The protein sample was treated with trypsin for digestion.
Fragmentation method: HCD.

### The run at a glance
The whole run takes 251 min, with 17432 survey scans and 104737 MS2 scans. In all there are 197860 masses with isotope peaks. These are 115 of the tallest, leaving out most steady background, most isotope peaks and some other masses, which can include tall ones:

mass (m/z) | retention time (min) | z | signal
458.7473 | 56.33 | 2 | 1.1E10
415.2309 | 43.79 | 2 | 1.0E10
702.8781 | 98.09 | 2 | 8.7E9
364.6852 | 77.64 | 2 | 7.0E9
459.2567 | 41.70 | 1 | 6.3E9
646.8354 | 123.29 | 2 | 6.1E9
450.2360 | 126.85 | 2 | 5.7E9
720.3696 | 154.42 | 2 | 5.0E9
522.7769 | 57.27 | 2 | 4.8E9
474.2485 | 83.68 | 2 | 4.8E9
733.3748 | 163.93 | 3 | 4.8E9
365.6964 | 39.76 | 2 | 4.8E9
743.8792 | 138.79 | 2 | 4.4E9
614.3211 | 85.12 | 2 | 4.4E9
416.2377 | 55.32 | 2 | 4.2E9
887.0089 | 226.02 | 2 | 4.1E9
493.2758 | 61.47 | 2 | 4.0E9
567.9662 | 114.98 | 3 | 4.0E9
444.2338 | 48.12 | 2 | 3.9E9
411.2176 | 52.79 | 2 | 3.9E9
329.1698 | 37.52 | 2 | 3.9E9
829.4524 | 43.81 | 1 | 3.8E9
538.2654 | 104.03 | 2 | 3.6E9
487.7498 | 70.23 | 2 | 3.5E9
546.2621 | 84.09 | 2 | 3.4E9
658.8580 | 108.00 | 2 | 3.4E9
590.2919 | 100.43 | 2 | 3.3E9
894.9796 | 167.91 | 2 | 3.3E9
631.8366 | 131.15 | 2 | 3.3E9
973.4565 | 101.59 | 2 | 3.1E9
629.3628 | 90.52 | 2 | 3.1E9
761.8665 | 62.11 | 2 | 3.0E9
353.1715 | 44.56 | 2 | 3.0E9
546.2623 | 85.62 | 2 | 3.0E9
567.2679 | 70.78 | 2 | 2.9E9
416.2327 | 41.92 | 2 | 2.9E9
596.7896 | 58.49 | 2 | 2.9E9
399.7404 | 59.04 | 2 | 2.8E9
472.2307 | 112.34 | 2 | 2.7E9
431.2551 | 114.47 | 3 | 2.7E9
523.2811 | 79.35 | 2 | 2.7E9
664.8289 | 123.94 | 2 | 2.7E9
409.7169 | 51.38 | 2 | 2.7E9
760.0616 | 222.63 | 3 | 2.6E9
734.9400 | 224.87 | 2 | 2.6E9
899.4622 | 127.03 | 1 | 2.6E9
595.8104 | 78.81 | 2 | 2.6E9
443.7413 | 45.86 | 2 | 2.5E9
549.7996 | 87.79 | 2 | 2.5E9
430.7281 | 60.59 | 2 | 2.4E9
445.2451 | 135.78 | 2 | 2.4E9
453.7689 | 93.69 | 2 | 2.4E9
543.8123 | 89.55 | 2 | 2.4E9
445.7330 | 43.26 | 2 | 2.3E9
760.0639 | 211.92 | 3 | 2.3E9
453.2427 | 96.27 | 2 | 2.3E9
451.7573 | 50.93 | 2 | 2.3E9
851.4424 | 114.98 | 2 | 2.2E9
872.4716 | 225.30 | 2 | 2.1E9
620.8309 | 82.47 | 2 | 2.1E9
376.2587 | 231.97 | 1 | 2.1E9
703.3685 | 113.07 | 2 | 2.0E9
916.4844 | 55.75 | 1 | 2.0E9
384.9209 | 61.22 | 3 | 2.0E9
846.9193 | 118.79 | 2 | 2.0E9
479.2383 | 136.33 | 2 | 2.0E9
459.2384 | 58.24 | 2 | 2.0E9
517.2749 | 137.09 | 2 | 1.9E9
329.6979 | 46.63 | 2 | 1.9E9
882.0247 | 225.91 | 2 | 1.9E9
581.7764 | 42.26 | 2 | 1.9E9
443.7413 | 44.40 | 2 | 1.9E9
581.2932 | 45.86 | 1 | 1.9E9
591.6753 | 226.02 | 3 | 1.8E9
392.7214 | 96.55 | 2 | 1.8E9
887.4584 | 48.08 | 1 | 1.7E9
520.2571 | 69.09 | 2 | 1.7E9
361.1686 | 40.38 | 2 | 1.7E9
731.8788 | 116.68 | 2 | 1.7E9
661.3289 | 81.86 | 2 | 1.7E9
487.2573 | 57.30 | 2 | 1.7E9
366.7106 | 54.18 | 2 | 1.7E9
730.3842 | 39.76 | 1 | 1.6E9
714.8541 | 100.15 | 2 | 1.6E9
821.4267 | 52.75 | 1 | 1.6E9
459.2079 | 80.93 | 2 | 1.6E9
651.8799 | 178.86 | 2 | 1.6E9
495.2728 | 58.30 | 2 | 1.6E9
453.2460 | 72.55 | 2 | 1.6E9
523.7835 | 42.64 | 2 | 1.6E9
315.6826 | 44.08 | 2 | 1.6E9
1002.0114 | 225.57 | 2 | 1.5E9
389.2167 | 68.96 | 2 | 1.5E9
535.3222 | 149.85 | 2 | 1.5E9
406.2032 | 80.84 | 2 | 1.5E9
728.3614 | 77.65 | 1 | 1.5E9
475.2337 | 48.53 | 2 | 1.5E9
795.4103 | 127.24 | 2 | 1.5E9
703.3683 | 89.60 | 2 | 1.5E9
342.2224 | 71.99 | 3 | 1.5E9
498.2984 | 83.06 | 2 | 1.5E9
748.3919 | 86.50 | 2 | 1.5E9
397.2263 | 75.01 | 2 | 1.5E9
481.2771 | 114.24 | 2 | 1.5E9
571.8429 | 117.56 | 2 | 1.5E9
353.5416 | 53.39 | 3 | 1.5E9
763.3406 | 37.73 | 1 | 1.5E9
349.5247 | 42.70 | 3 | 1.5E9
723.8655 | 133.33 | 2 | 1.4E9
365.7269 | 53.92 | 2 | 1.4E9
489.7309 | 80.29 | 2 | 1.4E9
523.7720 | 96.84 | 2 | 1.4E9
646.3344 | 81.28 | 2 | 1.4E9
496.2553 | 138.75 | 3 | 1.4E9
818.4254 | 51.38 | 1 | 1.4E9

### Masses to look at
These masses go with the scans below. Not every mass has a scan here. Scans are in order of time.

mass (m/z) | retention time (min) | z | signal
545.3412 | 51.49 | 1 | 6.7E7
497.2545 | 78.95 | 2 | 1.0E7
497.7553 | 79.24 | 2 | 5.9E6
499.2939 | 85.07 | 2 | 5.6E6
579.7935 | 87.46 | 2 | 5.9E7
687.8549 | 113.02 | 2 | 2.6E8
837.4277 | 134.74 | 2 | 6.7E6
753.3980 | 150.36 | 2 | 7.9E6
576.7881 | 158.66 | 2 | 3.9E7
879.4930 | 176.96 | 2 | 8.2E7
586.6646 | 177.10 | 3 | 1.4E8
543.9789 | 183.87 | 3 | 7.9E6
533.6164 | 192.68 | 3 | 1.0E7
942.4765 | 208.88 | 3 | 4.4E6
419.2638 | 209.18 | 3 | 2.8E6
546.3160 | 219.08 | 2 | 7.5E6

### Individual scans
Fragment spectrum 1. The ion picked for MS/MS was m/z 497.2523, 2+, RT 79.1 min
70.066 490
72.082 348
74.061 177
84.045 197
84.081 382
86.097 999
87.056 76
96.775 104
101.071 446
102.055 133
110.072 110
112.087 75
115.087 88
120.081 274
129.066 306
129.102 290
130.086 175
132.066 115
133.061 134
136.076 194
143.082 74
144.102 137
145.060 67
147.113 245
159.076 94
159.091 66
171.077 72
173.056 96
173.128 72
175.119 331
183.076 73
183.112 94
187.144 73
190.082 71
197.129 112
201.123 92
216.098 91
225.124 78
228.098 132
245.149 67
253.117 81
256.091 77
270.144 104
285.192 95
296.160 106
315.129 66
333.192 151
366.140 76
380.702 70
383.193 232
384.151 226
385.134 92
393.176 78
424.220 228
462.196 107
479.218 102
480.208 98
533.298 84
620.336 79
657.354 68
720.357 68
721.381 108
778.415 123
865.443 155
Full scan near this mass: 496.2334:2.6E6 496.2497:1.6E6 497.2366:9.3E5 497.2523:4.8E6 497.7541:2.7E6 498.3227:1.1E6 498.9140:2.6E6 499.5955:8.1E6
Labelled peaks:
86.097: immonium L/I
101.071: a2
84.081: immonium K-NH3
129.066: b2
129.102: y1-H2O
147.113: y1
424.220: y8-H2O++
74.061: immonium T
130.086: y1-NH3
865.443: y8
333.192: y2
778.415: y7
721.381: y6
216.098: b3
620.336: y5
380.702: y7-H2O++
159.091: immonium W
Top candidate: GASGTSSIWK
Match probability: 95%

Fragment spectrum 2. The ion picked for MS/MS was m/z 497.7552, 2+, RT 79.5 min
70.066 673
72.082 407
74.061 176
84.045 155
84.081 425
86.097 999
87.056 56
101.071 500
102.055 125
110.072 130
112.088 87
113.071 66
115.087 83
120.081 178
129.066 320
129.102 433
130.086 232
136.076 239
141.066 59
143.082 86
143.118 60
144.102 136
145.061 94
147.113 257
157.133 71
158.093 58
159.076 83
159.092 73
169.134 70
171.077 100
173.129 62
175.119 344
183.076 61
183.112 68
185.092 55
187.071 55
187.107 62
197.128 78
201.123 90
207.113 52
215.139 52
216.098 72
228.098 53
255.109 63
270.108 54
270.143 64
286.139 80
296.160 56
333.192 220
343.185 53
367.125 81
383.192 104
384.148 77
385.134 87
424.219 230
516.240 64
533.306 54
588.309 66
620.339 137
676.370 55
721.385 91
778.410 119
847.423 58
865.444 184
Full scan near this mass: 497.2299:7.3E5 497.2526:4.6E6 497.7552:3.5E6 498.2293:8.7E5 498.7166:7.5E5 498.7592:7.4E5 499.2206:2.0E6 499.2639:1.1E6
Labelled peaks:
86.097: immonium L/I
101.071: a2
129.102: y1-H2O
84.081: immonium K-NH3
129.066: b2
147.113: y1
130.086: y1-NH3
424.219: y8-H2O++
333.192: y2
865.444: y8
74.061: immonium T
620.339: y5
778.410: y7
721.385: y6
159.092: immonium W
216.098: b3
255.109: b4-H2O
533.306: y4
Top candidate: GASGTSSIWK via the M+1 peak
Match probability: 99%

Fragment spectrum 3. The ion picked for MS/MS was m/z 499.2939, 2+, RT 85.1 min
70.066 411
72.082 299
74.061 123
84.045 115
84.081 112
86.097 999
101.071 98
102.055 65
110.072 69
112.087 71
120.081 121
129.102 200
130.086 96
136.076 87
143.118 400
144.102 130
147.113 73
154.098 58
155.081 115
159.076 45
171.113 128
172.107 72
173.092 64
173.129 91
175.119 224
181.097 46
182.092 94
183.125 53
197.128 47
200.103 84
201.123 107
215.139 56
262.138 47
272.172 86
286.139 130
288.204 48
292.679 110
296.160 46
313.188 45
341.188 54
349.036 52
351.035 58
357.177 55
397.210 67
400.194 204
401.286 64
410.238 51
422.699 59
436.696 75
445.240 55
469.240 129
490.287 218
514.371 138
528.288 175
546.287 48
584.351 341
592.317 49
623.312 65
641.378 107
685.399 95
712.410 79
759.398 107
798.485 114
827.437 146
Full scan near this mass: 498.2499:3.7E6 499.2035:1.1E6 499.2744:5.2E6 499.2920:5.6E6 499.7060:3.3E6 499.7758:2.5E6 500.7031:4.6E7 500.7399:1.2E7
Labelled peaks:
86.097: immonium L/I
70.066: immonium P
584.351: y5
175.119: y1
490.287: p-H2O++
74.061: immonium T
84.045: immonium Q-NH3
798.485: y7
292.679: y5++
101.071: a1
685.399: y6
182.092: b2-H2O
200.103: b2
172.107: a2
112.087: immonium R-NH3
397.210: b4-NH3
410.238: internal PQLA
296.160: b3-NH3
313.188: b3
Top candidate: QALTPQLAR
Match probability: 99%

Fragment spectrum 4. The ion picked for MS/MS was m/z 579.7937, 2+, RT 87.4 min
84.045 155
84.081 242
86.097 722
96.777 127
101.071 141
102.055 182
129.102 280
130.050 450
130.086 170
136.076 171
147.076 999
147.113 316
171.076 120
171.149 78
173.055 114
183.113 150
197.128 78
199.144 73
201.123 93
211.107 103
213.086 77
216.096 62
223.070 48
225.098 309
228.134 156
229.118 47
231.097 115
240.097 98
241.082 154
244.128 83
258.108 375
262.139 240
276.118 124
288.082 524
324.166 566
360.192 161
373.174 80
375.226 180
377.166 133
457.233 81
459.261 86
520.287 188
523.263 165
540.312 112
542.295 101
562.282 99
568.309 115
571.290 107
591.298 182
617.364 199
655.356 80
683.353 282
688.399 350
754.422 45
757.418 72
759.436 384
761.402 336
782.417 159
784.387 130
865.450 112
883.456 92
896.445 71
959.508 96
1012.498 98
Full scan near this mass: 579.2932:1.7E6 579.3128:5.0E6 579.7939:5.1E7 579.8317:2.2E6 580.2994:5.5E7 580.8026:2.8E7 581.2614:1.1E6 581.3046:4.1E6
Labelled peaks:
147.076: y1
324.166: b3
130.050: y1-NH3
258.108: y2-H2O
225.098: b2
683.353: b6
520.287: b5
102.055: immonium E
136.076: immonium Y
360.192: internal PVY
782.417: b7
84.045: immonium E-H2O
101.071: immonium Q
377.166: y3
276.118: y2
865.450: b8-H2O
1012.498: b9
459.261: internal VPVY
655.356: a6
754.422: a7
Top candidate: SHVPVYVTEQ
Match probability: 99%

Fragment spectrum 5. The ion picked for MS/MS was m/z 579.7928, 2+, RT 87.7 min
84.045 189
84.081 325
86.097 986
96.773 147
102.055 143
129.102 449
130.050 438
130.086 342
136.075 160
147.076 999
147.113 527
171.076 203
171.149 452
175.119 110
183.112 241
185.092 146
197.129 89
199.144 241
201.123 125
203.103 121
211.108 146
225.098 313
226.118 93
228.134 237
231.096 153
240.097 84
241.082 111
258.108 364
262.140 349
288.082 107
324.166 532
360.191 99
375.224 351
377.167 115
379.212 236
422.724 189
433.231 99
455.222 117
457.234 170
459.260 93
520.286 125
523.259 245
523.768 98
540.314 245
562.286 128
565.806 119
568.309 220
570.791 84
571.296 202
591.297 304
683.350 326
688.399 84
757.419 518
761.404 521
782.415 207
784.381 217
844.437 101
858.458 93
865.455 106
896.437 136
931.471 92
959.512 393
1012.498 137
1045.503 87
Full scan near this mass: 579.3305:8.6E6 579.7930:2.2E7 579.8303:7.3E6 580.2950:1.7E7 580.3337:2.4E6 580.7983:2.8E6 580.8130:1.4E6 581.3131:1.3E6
The same precursor as scan 4 and at about the same time. Recurring here: scan 4's b2, b3, b5, b6, b7, y1 and y3.
Labelled peaks:
147.076: y1
324.166: b3
130.050: y1-NH3
258.108: y2-H2O
683.350: b6
225.098: b2
782.415: b7
84.045: immonium E-H2O
136.075: immonium Y
102.055: immonium E
520.286: b5
377.167: y3
865.455: b8-H2O
360.191: internal PVY
433.231: b8-H2O++
459.260: internal VPVY
570.791: p-H2O++
Top candidate: SHVPVYVTEQ
Match probability: 99%

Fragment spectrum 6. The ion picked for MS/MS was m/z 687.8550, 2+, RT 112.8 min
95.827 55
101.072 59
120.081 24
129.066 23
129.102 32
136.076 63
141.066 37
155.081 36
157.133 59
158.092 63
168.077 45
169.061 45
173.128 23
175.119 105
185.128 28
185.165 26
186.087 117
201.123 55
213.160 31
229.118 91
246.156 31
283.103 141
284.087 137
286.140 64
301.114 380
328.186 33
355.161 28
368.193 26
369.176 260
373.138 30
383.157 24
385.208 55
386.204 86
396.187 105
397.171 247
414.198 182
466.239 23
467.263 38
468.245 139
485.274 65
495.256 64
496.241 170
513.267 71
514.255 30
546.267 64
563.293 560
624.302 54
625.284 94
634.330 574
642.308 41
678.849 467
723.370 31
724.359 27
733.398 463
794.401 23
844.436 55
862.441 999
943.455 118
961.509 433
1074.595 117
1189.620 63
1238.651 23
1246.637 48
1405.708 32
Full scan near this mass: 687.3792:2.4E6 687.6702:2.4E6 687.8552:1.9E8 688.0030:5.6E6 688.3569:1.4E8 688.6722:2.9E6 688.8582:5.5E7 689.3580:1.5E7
Labelled peaks: no ion series assigned
Top candidate: no confident match

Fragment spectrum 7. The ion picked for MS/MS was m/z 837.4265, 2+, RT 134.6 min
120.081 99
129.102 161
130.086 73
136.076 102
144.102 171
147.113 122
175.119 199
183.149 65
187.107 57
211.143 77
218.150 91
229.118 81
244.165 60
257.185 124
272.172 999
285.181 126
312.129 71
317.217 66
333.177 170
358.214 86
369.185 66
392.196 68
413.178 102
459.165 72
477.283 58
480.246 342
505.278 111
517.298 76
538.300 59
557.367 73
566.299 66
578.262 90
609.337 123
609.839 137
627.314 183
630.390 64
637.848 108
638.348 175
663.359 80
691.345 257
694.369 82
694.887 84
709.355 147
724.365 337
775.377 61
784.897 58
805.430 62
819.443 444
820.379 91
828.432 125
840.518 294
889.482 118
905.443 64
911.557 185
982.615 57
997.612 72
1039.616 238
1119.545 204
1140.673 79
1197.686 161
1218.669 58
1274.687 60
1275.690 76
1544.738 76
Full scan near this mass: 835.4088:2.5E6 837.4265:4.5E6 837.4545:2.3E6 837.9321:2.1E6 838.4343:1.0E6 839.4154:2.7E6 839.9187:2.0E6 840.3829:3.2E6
Labelled peaks:
840.518: y8
1039.616: y11
911.557: y9
1197.686: y13
129.102: y1-H2O
828.432: p-H2O++
147.113: y1
413.178: b6-CH4SO
218.150: y2
1140.673: y12
517.298: y5
130.086: y1-NH3
459.165: b6-H2O
312.129: b5-CH4SO
317.217: y3
630.390: y6
805.430: p-CH4SO++
Top candidate: GM[+15.9949]GGGTGTGAAPILAEVAK
Match probability: 99%

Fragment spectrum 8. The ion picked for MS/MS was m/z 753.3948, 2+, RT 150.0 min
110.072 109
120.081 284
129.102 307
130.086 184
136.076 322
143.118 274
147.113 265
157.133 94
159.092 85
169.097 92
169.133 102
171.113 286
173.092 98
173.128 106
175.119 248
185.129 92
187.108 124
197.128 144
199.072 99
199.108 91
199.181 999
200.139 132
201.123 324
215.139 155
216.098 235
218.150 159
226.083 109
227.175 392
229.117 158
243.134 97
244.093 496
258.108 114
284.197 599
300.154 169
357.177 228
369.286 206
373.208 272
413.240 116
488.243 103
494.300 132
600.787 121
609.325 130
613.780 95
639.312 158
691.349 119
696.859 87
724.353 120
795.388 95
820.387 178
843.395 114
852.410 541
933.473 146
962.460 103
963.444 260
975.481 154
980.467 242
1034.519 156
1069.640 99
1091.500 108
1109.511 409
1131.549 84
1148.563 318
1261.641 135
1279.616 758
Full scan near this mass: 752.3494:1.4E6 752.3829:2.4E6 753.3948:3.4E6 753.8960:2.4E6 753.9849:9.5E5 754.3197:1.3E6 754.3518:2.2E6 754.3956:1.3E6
Labelled peaks:
199.181: a2
1279.616: y12
284.197: b3
852.410: y8
244.093: internal GAD
1109.511: y10
227.175: b2
201.123: y2-NH3
136.076: immonium Y
129.102: y1-H2O
171.113: internal IG
143.118: internal IG-CO
147.113: y1
963.444: y9-NH3
980.467: y9
130.086: y1-NH3
300.154: internal GLE
218.150: y2
215.139: internal LE-CO
200.139: y2-H2O
494.300: y4
609.325: y5
724.353: y6
413.240: internal IGLE
258.108: internal EQ
1091.500: y10-H2O
962.460: y9-H2O
243.134: internal LE
795.388: y7
157.133: internal LA-CO
185.129: internal LA
696.859: y13++
Top candidate: IIGLEQGADDYLAK
Match probability: 99%

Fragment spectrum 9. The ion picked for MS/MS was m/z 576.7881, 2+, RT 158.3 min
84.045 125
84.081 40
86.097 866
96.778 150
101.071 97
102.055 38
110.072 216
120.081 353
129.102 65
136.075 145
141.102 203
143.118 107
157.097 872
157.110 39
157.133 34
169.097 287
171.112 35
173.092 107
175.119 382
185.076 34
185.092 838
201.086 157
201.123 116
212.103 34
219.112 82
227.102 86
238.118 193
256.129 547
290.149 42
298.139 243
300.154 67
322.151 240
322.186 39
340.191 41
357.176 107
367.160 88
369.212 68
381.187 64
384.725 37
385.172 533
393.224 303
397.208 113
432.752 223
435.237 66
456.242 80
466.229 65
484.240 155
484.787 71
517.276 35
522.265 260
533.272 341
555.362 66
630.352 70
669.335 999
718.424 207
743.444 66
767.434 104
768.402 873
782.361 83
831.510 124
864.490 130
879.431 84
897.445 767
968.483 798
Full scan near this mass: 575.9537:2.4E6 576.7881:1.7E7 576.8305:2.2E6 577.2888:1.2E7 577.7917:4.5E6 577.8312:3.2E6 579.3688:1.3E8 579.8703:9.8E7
Labelled peaks:
669.335: y5
768.402: y6
157.097: a2
185.092: b2
968.483: y8
897.445: y7
256.129: b3
385.172: b4
175.119: y1
120.081: immonium F
533.272: y9++
393.224: y3
169.097: internal PA
522.265: y4
298.139: internal PAE
141.102: internal PA-CO
238.118: b3-H2O
201.086: internal AE
484.240: b5
84.045: immonium E-H2O
397.208: internal PAEV
173.092: internal AE-CO
357.176: a4
367.160: b4-H2O
879.431: y7-H2O
219.112: internal AF
456.242: a5
300.154: internal AEV
466.229: b5-H2O
157.110: y1-H2O
322.186: y2
102.055: immonium E
Top candidate: SPAEVFEAFR
Match probability: 99%

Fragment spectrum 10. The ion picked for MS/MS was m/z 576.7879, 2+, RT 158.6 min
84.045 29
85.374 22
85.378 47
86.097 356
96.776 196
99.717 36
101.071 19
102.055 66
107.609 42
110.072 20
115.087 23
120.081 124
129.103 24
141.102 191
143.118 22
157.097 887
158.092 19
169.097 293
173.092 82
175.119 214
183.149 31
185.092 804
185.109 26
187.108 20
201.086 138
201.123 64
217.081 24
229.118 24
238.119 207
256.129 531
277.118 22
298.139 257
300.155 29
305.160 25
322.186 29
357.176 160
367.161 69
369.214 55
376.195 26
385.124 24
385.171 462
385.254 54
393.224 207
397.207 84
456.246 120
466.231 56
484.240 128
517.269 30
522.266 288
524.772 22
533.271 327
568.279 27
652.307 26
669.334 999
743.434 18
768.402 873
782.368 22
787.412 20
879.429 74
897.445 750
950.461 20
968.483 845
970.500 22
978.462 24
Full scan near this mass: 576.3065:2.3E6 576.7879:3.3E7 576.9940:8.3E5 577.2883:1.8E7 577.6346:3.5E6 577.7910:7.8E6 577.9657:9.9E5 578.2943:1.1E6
Same precursor as scan 9 and at about the same time. Shared peaks include scan 9's y2, y3, y4, y5, y6, y7, y8 and y9++.
Labelled peaks:
669.334: y5
157.097: a2
768.402: y6
968.483: y8
185.092: b2
897.445: y7
256.129: b3
385.171: b4
533.271: y9++
169.097: internal PA
522.266: y4
298.139: internal PAE
175.119: y1
393.224: y3
238.119: b3-H2O
141.102: internal PA-CO
357.176: a4
201.086: internal AE
484.240: b5
120.081: immonium F
456.246: a5
397.207: internal PAEV
173.092: internal AE-CO
879.429: y7-H2O
367.161: b4-H2O
102.055: immonium E
201.123: internal EV-CO
466.231: b5-H2O
300.155: internal AEV
322.186: y2
84.045: immonium E-H2O
568.279: p-NH3++
376.195: y3-NH3
652.307: y5-NH3
305.160: y2-NH3
229.118: internal EV
978.462: b9
277.118: internal FE
950.461: a9
158.092: y1-NH3
Top candidate: SPAEVFEAFR
Match probability: 99%

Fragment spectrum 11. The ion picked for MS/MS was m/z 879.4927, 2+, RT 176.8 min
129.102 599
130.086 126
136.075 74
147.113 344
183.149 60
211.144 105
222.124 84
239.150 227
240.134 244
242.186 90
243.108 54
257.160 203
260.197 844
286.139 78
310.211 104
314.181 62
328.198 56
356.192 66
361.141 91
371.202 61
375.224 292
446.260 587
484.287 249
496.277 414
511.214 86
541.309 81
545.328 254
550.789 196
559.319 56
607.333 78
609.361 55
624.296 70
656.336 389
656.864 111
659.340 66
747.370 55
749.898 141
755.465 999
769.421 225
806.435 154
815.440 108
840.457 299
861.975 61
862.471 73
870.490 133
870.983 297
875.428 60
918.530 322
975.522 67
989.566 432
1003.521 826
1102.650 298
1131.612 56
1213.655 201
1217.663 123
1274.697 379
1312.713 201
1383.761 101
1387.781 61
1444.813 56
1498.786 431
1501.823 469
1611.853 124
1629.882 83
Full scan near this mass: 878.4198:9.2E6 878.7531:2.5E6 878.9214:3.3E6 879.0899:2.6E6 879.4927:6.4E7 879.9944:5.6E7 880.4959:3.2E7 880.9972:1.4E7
Labelled peaks: no ion series assigned
Top candidate: unassigned

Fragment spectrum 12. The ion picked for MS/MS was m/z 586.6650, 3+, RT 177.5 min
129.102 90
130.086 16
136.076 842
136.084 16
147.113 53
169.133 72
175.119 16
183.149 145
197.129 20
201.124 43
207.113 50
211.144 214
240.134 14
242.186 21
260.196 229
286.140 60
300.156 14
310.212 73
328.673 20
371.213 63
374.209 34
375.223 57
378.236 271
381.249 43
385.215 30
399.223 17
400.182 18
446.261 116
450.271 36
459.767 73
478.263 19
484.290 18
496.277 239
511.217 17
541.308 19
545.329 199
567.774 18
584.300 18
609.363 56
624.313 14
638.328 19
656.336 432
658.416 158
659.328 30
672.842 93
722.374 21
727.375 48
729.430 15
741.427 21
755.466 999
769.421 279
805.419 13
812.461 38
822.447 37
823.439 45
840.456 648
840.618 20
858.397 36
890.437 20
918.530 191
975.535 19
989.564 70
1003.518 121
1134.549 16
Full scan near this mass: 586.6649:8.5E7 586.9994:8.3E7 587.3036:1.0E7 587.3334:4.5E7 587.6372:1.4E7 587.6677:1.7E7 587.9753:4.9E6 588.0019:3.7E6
Labelled peaks:
755.466: y7
136.076: immonium Y
840.456: b9
656.336: b7
769.421: b8
378.236: y7++
496.277: internal PLVAD
260.196: y2
211.144: internal PL
545.329: y5
918.530: y8
658.416: y6
183.149: internal PL-CO
1003.518: b10
446.261: y4
129.102: y1-H2O
459.767: y8++
310.212: internal PLV
989.564: y9
286.140: internal IGD
375.223: y3
609.363: internal PLVADL
147.113: y1
823.439: b9-NH3
381.249: internal PLVA
812.461: a9
822.447: b9-H2O
374.209: internal YPL
385.215: b8++
242.186: y2-H2O
741.427: a8
328.673: b7++
541.308: b6
975.535: a10
638.328: b7-H2O
484.290: b5
399.223: internal IGDI
130.086: y1-NH3
300.156: internal DIA
240.134: b2-NH3
Top candidate: K[+14.0157]NGGIGDIAYPLVADLK
Match probability: 85%

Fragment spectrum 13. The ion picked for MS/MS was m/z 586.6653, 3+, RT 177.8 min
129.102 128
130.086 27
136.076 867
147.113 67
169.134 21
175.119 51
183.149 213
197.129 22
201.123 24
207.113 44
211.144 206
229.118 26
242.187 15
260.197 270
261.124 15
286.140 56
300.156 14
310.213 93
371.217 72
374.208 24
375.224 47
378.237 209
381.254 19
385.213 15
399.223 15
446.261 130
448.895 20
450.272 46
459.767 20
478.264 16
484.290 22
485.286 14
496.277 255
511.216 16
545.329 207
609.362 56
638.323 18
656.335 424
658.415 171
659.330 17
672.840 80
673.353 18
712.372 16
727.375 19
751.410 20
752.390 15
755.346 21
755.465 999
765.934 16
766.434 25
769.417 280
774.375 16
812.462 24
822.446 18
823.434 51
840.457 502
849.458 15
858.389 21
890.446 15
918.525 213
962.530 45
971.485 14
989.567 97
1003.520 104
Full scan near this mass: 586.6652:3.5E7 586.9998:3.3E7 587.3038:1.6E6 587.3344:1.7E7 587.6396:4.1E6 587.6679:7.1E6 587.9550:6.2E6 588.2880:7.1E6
The same precursor as scan 12 and at about the same time. A modification may sit on another residue here, which would move the fragments between the two sites. Shared peaks include that scan's y4, y5, y6, y7, y7++, y8, y8++ and y9.
Labelled peaks:
755.465: y7
136.076: immonium Y
840.457: b9
656.335: b7
769.417: b8
260.197: y2
496.277: internal PLVAD
918.525: y8
183.149: internal PL-CO
378.237: y7++
545.329: y5
211.144: internal PL
658.415: y6
446.261: y4
129.102: y1-H2O
1003.520: b10
989.567: y9
310.213: internal PLV
147.113: y1
286.140: internal VAD
609.362: internal PLVADL
823.434: b9-NH3
375.224: y3
130.086: y1-NH3
229.118: internal DL
374.208: internal YPL
201.123: internal DL-CO
812.462: a9
751.410: b8-H2O
459.767: y8++
381.254: internal PLVA
638.323: b7-H2O
822.446: b9-H2O
261.124: internal YP
752.390: b8-NH3
399.223: internal LVAD
385.213: b8++
242.187: y2-H2O
300.156: internal IGD[+14.0157]
Top candidate: KNGGIGD[+14.0157]IAYPLVADLK
Match probability: 60%
Alternatives: K[+14.0157]NGGIGDIAYPLVADLK, 10%
Positional isomers that this scan does not fully resolve.

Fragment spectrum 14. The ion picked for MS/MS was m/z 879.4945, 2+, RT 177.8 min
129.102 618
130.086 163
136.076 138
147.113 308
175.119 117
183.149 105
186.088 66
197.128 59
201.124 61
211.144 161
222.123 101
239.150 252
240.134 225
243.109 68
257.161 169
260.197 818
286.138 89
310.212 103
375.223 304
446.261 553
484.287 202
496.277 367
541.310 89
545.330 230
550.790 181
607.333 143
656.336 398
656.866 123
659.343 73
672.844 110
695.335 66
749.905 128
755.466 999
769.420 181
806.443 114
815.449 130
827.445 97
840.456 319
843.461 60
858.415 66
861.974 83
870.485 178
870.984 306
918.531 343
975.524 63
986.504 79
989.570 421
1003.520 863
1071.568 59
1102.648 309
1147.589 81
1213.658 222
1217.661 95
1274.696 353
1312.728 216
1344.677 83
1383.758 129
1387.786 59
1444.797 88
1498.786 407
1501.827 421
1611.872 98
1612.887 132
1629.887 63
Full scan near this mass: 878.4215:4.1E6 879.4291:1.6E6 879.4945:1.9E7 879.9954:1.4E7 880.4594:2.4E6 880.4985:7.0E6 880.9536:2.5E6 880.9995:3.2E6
The same neutral mass and time as scan 12, whose b10, y2, y3, y4, y5, y7, y8 and y9 are here too. So this is probably the same peptide, although on its own this scan gives no match.
Labelled peaks: no ion series assigned
Top candidate: no reliable match

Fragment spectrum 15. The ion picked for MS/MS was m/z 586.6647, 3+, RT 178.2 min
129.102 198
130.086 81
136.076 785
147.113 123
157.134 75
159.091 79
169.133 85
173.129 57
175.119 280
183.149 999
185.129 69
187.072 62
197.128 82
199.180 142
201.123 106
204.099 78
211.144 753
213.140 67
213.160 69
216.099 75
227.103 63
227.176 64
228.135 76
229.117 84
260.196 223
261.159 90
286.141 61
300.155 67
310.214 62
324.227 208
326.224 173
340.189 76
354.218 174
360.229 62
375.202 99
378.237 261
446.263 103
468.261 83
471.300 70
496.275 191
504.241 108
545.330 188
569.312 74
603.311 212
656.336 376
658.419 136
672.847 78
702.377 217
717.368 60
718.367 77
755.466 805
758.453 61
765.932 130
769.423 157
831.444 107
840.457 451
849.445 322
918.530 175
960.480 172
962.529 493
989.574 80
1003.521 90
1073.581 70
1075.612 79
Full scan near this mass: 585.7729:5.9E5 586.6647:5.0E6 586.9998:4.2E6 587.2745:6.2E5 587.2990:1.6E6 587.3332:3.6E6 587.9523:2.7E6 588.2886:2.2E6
Labelled peaks: no ion series assigned
Top candidate: unassigned

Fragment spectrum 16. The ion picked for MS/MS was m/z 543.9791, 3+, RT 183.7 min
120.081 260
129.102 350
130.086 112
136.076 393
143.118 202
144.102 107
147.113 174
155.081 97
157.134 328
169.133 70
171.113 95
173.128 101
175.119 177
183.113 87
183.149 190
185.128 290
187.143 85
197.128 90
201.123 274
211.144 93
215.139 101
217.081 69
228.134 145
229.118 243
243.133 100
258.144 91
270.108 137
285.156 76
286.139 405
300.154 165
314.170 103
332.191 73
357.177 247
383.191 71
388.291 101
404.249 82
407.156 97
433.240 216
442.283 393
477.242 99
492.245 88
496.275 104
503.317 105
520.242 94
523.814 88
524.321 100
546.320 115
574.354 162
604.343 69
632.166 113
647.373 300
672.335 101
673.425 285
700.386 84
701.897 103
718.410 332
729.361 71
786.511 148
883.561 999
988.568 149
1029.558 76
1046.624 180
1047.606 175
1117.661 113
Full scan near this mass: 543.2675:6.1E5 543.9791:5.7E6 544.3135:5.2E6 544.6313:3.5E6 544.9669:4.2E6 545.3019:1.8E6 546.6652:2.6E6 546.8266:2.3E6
Labelled peaks:
883.561: y8
286.139: internal IGD
442.283: y8++
136.076: immonium Y
129.102: y1-H2O
673.425: y6
357.177: internal GDIA
1046.624: y9
147.113: y1
300.154: internal DIA
574.354: y5
786.511: y7
228.134: b3
1117.661: y10
130.086: y1-NH3
503.317: y4
496.275: internal PLVAD
701.897: y13++
388.291: y3
524.321: y9++ 13C
523.814: y9++
285.156: b4
729.361: b8-H2O
Top candidate: GGIGDIAYPLVADLKK
Match probability: 50%
Alternatives: GGLGDLAYPLVADLKK, 50%
These differ only by I and L, which have the same mass.

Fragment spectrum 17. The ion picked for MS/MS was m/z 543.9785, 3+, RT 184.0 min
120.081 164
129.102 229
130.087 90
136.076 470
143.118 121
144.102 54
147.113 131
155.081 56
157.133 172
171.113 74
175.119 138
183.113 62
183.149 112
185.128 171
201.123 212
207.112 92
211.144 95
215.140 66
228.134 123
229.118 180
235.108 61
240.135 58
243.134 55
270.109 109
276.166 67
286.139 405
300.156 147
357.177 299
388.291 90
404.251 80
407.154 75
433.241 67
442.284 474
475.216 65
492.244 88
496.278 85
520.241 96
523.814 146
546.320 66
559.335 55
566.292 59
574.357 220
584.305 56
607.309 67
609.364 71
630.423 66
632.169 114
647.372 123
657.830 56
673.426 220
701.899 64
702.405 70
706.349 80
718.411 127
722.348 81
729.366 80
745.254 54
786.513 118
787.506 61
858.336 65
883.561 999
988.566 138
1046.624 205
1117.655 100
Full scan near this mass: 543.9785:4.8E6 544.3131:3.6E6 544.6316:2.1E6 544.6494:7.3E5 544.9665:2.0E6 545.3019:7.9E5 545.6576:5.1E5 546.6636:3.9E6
Labelled peaks:
883.561: y8
442.284: y8++
136.076: immonium Y
286.139: internal IGD
357.177: internal GDIA
129.102: y1-H2O
574.357: y5
673.426: y6
201.123: internal DI-CO
1046.624: y9
229.118: internal DI
157.133: internal IA-CO
185.128: internal IA
300.156: internal DIA
523.814: y9++
147.113: y1
228.134: b3
143.118: internal GI-CO
786.513: y7
183.149: internal PL-CO
1117.655: y10
211.144: internal PL
207.112: internal AY-CO
130.087: y1-NH3
388.291: y3
496.278: internal PLVAD
171.113: internal GI
609.364: internal PLVADL
702.405: y13++ 13C
701.899: y13++
787.506: y7 13C
235.108: internal AY
566.292: b7-H2O
584.305: b7
559.335: y10++
Top candidate: GGIGDIAYPLVADLKK
Match probability: 50%
Alternatives: GGLGDLAYPLVADLKK, 50%
These differ only by I and L, which have the same mass.

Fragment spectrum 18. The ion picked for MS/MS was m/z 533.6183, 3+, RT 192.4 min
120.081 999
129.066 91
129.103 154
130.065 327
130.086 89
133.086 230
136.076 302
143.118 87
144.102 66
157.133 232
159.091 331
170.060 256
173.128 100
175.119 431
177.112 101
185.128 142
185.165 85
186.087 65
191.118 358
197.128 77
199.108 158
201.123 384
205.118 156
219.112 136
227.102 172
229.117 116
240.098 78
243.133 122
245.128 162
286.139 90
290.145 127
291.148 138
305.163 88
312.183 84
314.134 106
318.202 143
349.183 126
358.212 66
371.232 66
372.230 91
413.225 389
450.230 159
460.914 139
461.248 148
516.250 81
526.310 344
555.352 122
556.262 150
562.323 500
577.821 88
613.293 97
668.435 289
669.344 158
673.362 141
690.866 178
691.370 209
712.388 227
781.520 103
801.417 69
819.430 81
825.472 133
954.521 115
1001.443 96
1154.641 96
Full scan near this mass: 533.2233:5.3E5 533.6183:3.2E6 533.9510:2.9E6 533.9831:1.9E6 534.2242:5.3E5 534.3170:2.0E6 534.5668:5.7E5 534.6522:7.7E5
Labelled peaks:
120.081: immonium F
175.119: y1
413.225: y3
191.118: a2
526.310: y4
159.091: immonium W
712.388: y5
691.370: y11++ 13C
690.866: y11++
669.344: internal PESLEL
556.262: internal PESLE
461.248: y11+++ 13C
460.914: y11+++
219.112: b2
825.472: y6
954.521: y7
314.134: internal PES
1154.641: y9
577.821: y9++
312.183: y2
Top candidate: FAPESLELWITHR
Match probability: 99%

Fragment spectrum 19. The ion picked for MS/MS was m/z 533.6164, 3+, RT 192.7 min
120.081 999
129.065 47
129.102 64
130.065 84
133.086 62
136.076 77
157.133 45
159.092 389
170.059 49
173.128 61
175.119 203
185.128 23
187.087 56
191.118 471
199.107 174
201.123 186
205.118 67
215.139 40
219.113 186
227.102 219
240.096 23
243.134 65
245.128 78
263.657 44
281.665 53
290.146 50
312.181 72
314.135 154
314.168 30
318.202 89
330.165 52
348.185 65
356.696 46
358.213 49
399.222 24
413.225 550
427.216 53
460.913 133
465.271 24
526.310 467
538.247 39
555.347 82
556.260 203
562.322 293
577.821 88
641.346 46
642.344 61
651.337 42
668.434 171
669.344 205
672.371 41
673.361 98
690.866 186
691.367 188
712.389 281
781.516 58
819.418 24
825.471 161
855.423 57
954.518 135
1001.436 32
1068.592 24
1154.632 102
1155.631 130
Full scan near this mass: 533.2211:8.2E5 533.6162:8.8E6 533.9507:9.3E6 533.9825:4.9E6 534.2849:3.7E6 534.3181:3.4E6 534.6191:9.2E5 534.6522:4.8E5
Same precursor as scan 18 and at about the same time. The peaks in common include scan 18's y4, y5, y6, y7, y9, y9++, y11++ and y11+++.
Labelled peaks:
120.081: immonium F
413.225: y3
191.118: a2
526.310: y4
159.092: immonium W
712.389: y5
227.102: internal PE
669.344: internal PESLEL
175.119: y1
556.260: internal PESLE
691.367: y11++ 13C
219.113: b2
201.123: internal SL
690.866: y11++
199.107: internal PE-CO
825.471: y6
314.135: internal PES
954.518: y7
460.913: y11+++
1155.631: y9 13C
1154.632: y9
577.821: y9++
312.181: y2
243.134: internal LE
348.185: y5-NH3++
642.344: y10++
173.128: internal SL-CO
427.216: internal PESL
330.165: internal ESL
356.696: y5++
263.657: y4++
215.139: internal IT
Top candidate: FAPESLELWITHR
Match probability: 99%

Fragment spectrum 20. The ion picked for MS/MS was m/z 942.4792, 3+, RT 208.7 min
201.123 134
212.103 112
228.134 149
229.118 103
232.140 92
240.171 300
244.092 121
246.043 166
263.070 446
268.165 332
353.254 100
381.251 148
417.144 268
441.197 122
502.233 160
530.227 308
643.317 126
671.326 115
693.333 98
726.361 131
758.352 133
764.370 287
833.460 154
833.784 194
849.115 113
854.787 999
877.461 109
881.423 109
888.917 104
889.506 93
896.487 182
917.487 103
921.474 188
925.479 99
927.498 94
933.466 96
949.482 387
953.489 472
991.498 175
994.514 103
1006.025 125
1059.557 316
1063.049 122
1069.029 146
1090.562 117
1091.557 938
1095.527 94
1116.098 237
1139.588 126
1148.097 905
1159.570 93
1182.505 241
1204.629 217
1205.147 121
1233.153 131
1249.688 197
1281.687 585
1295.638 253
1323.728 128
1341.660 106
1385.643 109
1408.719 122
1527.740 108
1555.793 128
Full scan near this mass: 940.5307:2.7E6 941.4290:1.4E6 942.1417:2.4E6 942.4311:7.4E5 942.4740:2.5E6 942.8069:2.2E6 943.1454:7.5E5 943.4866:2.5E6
Labelled peaks:
1091.557: y10 13C
949.482: y18++
764.370: y7
1204.629: y11
991.498: y9
1006.025: y19++
1090.562: y10
671.326: y12++
877.461: y8
1527.740: y14
1341.660: y12
917.487: y18-CH4SO++
925.479: b9
693.333: y6
927.498: y9-CH4SO
232.140: y2
Top candidate: DMPGIIGQLGSLLGEHNVNIASM[+15.9949]QVGR via the M+3 peak
Match probability: 50%
Alternatives: DMPGIIGQ[+0.9840]LGSLLGEHNVNIASM[+15.9949]QVGR via the M+2 peak, 40%
A deamidated peptide is hard to tell from a heavier isotope of the unmodified one.

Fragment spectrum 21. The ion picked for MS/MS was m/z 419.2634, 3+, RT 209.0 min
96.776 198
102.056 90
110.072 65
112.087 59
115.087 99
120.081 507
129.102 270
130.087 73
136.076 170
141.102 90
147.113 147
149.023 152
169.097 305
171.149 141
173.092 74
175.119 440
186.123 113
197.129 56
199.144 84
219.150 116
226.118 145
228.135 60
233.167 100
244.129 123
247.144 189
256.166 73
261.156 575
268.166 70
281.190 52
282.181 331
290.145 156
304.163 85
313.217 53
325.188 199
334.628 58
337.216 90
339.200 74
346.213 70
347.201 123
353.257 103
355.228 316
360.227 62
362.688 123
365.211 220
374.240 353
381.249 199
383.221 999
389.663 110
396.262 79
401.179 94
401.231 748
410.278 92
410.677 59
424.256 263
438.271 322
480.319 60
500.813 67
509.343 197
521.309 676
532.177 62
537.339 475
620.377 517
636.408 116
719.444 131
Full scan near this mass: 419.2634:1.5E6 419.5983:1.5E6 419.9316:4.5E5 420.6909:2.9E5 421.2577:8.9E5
Labelled peaks:
521.309: y4
261.156: y2
620.377: y5
120.081: immonium F
537.339: b6
374.240: y3
282.181: internal PAL
129.102: a2
424.256: b5
381.249: internal VPAL
325.188: internal GVPA
509.343: a6
147.113: y1
719.444: y6
244.129: y2-NH3
636.408: b7
396.262: a5
130.087: y1-NH3
256.166: b3
268.166: internal VPA
346.213: internal VVF
500.813: y9++
360.227: y6++
480.319: internal PALVV
Top candidate: VGVPALVVFLNK
Match probability: 99%

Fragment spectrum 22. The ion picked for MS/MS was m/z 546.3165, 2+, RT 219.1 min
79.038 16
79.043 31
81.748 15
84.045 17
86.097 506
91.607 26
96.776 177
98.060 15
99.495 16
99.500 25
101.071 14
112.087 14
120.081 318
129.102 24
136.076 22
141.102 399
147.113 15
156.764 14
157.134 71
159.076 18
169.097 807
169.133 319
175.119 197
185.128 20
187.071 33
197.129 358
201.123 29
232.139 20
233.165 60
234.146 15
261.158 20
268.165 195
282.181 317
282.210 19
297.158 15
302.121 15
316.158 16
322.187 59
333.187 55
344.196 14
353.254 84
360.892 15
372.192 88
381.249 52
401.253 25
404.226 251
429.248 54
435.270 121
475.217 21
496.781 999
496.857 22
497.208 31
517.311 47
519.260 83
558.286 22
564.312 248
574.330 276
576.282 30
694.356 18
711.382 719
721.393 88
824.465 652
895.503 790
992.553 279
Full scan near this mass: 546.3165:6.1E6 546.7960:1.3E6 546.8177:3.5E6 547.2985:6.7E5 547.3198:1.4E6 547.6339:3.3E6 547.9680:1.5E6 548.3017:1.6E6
Labelled peaks:
496.781: y8++
169.097: internal PA
895.503: y7
711.382: y5
824.465: y6
86.097: immonium L/I
141.102: internal PA-CO
197.129: b2
169.133: a2
120.081: immonium F
282.181: internal PAL
992.553: y8
404.226: y6-NH3++
564.312: y4
175.119: y1
268.165: b3
435.270: y3
353.254: a4
157.134: internal AL-CO
233.165: internal LF-CO
322.187: y2
429.248: internal PALF
381.249: b4
558.286: internal PALFE
185.128: internal AL
261.158: internal LF
694.356: y5-NH3
84.045: immonium E-H2O
112.087: immonium R-NH3
Top candidate: VPALFELFR
Match probability: 99%

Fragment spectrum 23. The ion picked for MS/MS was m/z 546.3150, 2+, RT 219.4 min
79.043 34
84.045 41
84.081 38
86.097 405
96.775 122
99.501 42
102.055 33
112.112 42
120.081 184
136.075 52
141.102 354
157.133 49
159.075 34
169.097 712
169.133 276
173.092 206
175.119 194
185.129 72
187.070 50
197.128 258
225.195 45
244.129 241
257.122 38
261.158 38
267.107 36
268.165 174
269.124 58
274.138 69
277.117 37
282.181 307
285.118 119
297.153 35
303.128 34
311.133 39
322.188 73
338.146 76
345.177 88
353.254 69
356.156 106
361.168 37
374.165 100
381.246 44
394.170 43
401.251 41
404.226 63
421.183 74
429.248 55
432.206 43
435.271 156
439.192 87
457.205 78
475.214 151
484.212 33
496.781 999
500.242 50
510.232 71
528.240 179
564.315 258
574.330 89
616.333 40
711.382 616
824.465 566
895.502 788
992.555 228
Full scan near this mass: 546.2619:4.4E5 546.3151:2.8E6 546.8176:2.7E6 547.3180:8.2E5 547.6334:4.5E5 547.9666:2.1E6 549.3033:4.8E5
The same precursor as scan 22 and at about the same time. Recurring here: that scan's y2, y3, y4, y5, y6, y7, y8 and y8++.
Labelled peaks:
496.781: y8++
895.502: y7
169.097: internal PA
711.382: y5
824.465: y6
86.097: immonium L/I
141.102: internal PA-CO
282.181: internal PAL
169.133: a2
197.128: b2
564.315: y4
992.555: y8
175.119: y1
120.081: immonium F
268.165: b3
435.271: y3
322.188: y2
185.129: internal AL
353.254: a4
404.226: y6-NH3++
429.248: internal PALF
157.133: internal AL-CO
381.246: b4
84.045: immonium E-H2O
261.158: internal LF
277.117: internal FE
102.055: immonium E
Top candidate: VPALFELFR
Match probability: 99%

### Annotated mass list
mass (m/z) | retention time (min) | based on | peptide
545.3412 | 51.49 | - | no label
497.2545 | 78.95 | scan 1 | GASGTSSIWK
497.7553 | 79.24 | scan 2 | GASGTSSIWK via the M+1 peak
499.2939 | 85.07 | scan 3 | QALTPQLAR
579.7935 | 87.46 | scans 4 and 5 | SHVPVYVTEQ
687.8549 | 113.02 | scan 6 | no label
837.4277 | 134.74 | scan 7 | GM[+15.9949]GGGTGTGAAPILAEVAK
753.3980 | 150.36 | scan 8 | IIGLEQGADDYLAK
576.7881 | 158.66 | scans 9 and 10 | SPAEVFEAFR
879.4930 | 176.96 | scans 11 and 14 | no label
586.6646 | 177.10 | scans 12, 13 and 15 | K[+14.0157]NGGIGDIAYPLVADLK
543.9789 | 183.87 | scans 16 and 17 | GGIGDIAYPLVADLKK (I or L uncertain)
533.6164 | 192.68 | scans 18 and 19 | FAPESLELWITHR
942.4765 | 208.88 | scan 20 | DMPGIIGQLGSLLGEHNVNIASM[+15.9949]QVGR via the M+3 peak (uncertain)
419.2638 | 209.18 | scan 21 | VGVPALVVFLNK
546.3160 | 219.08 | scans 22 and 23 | VPALFELFR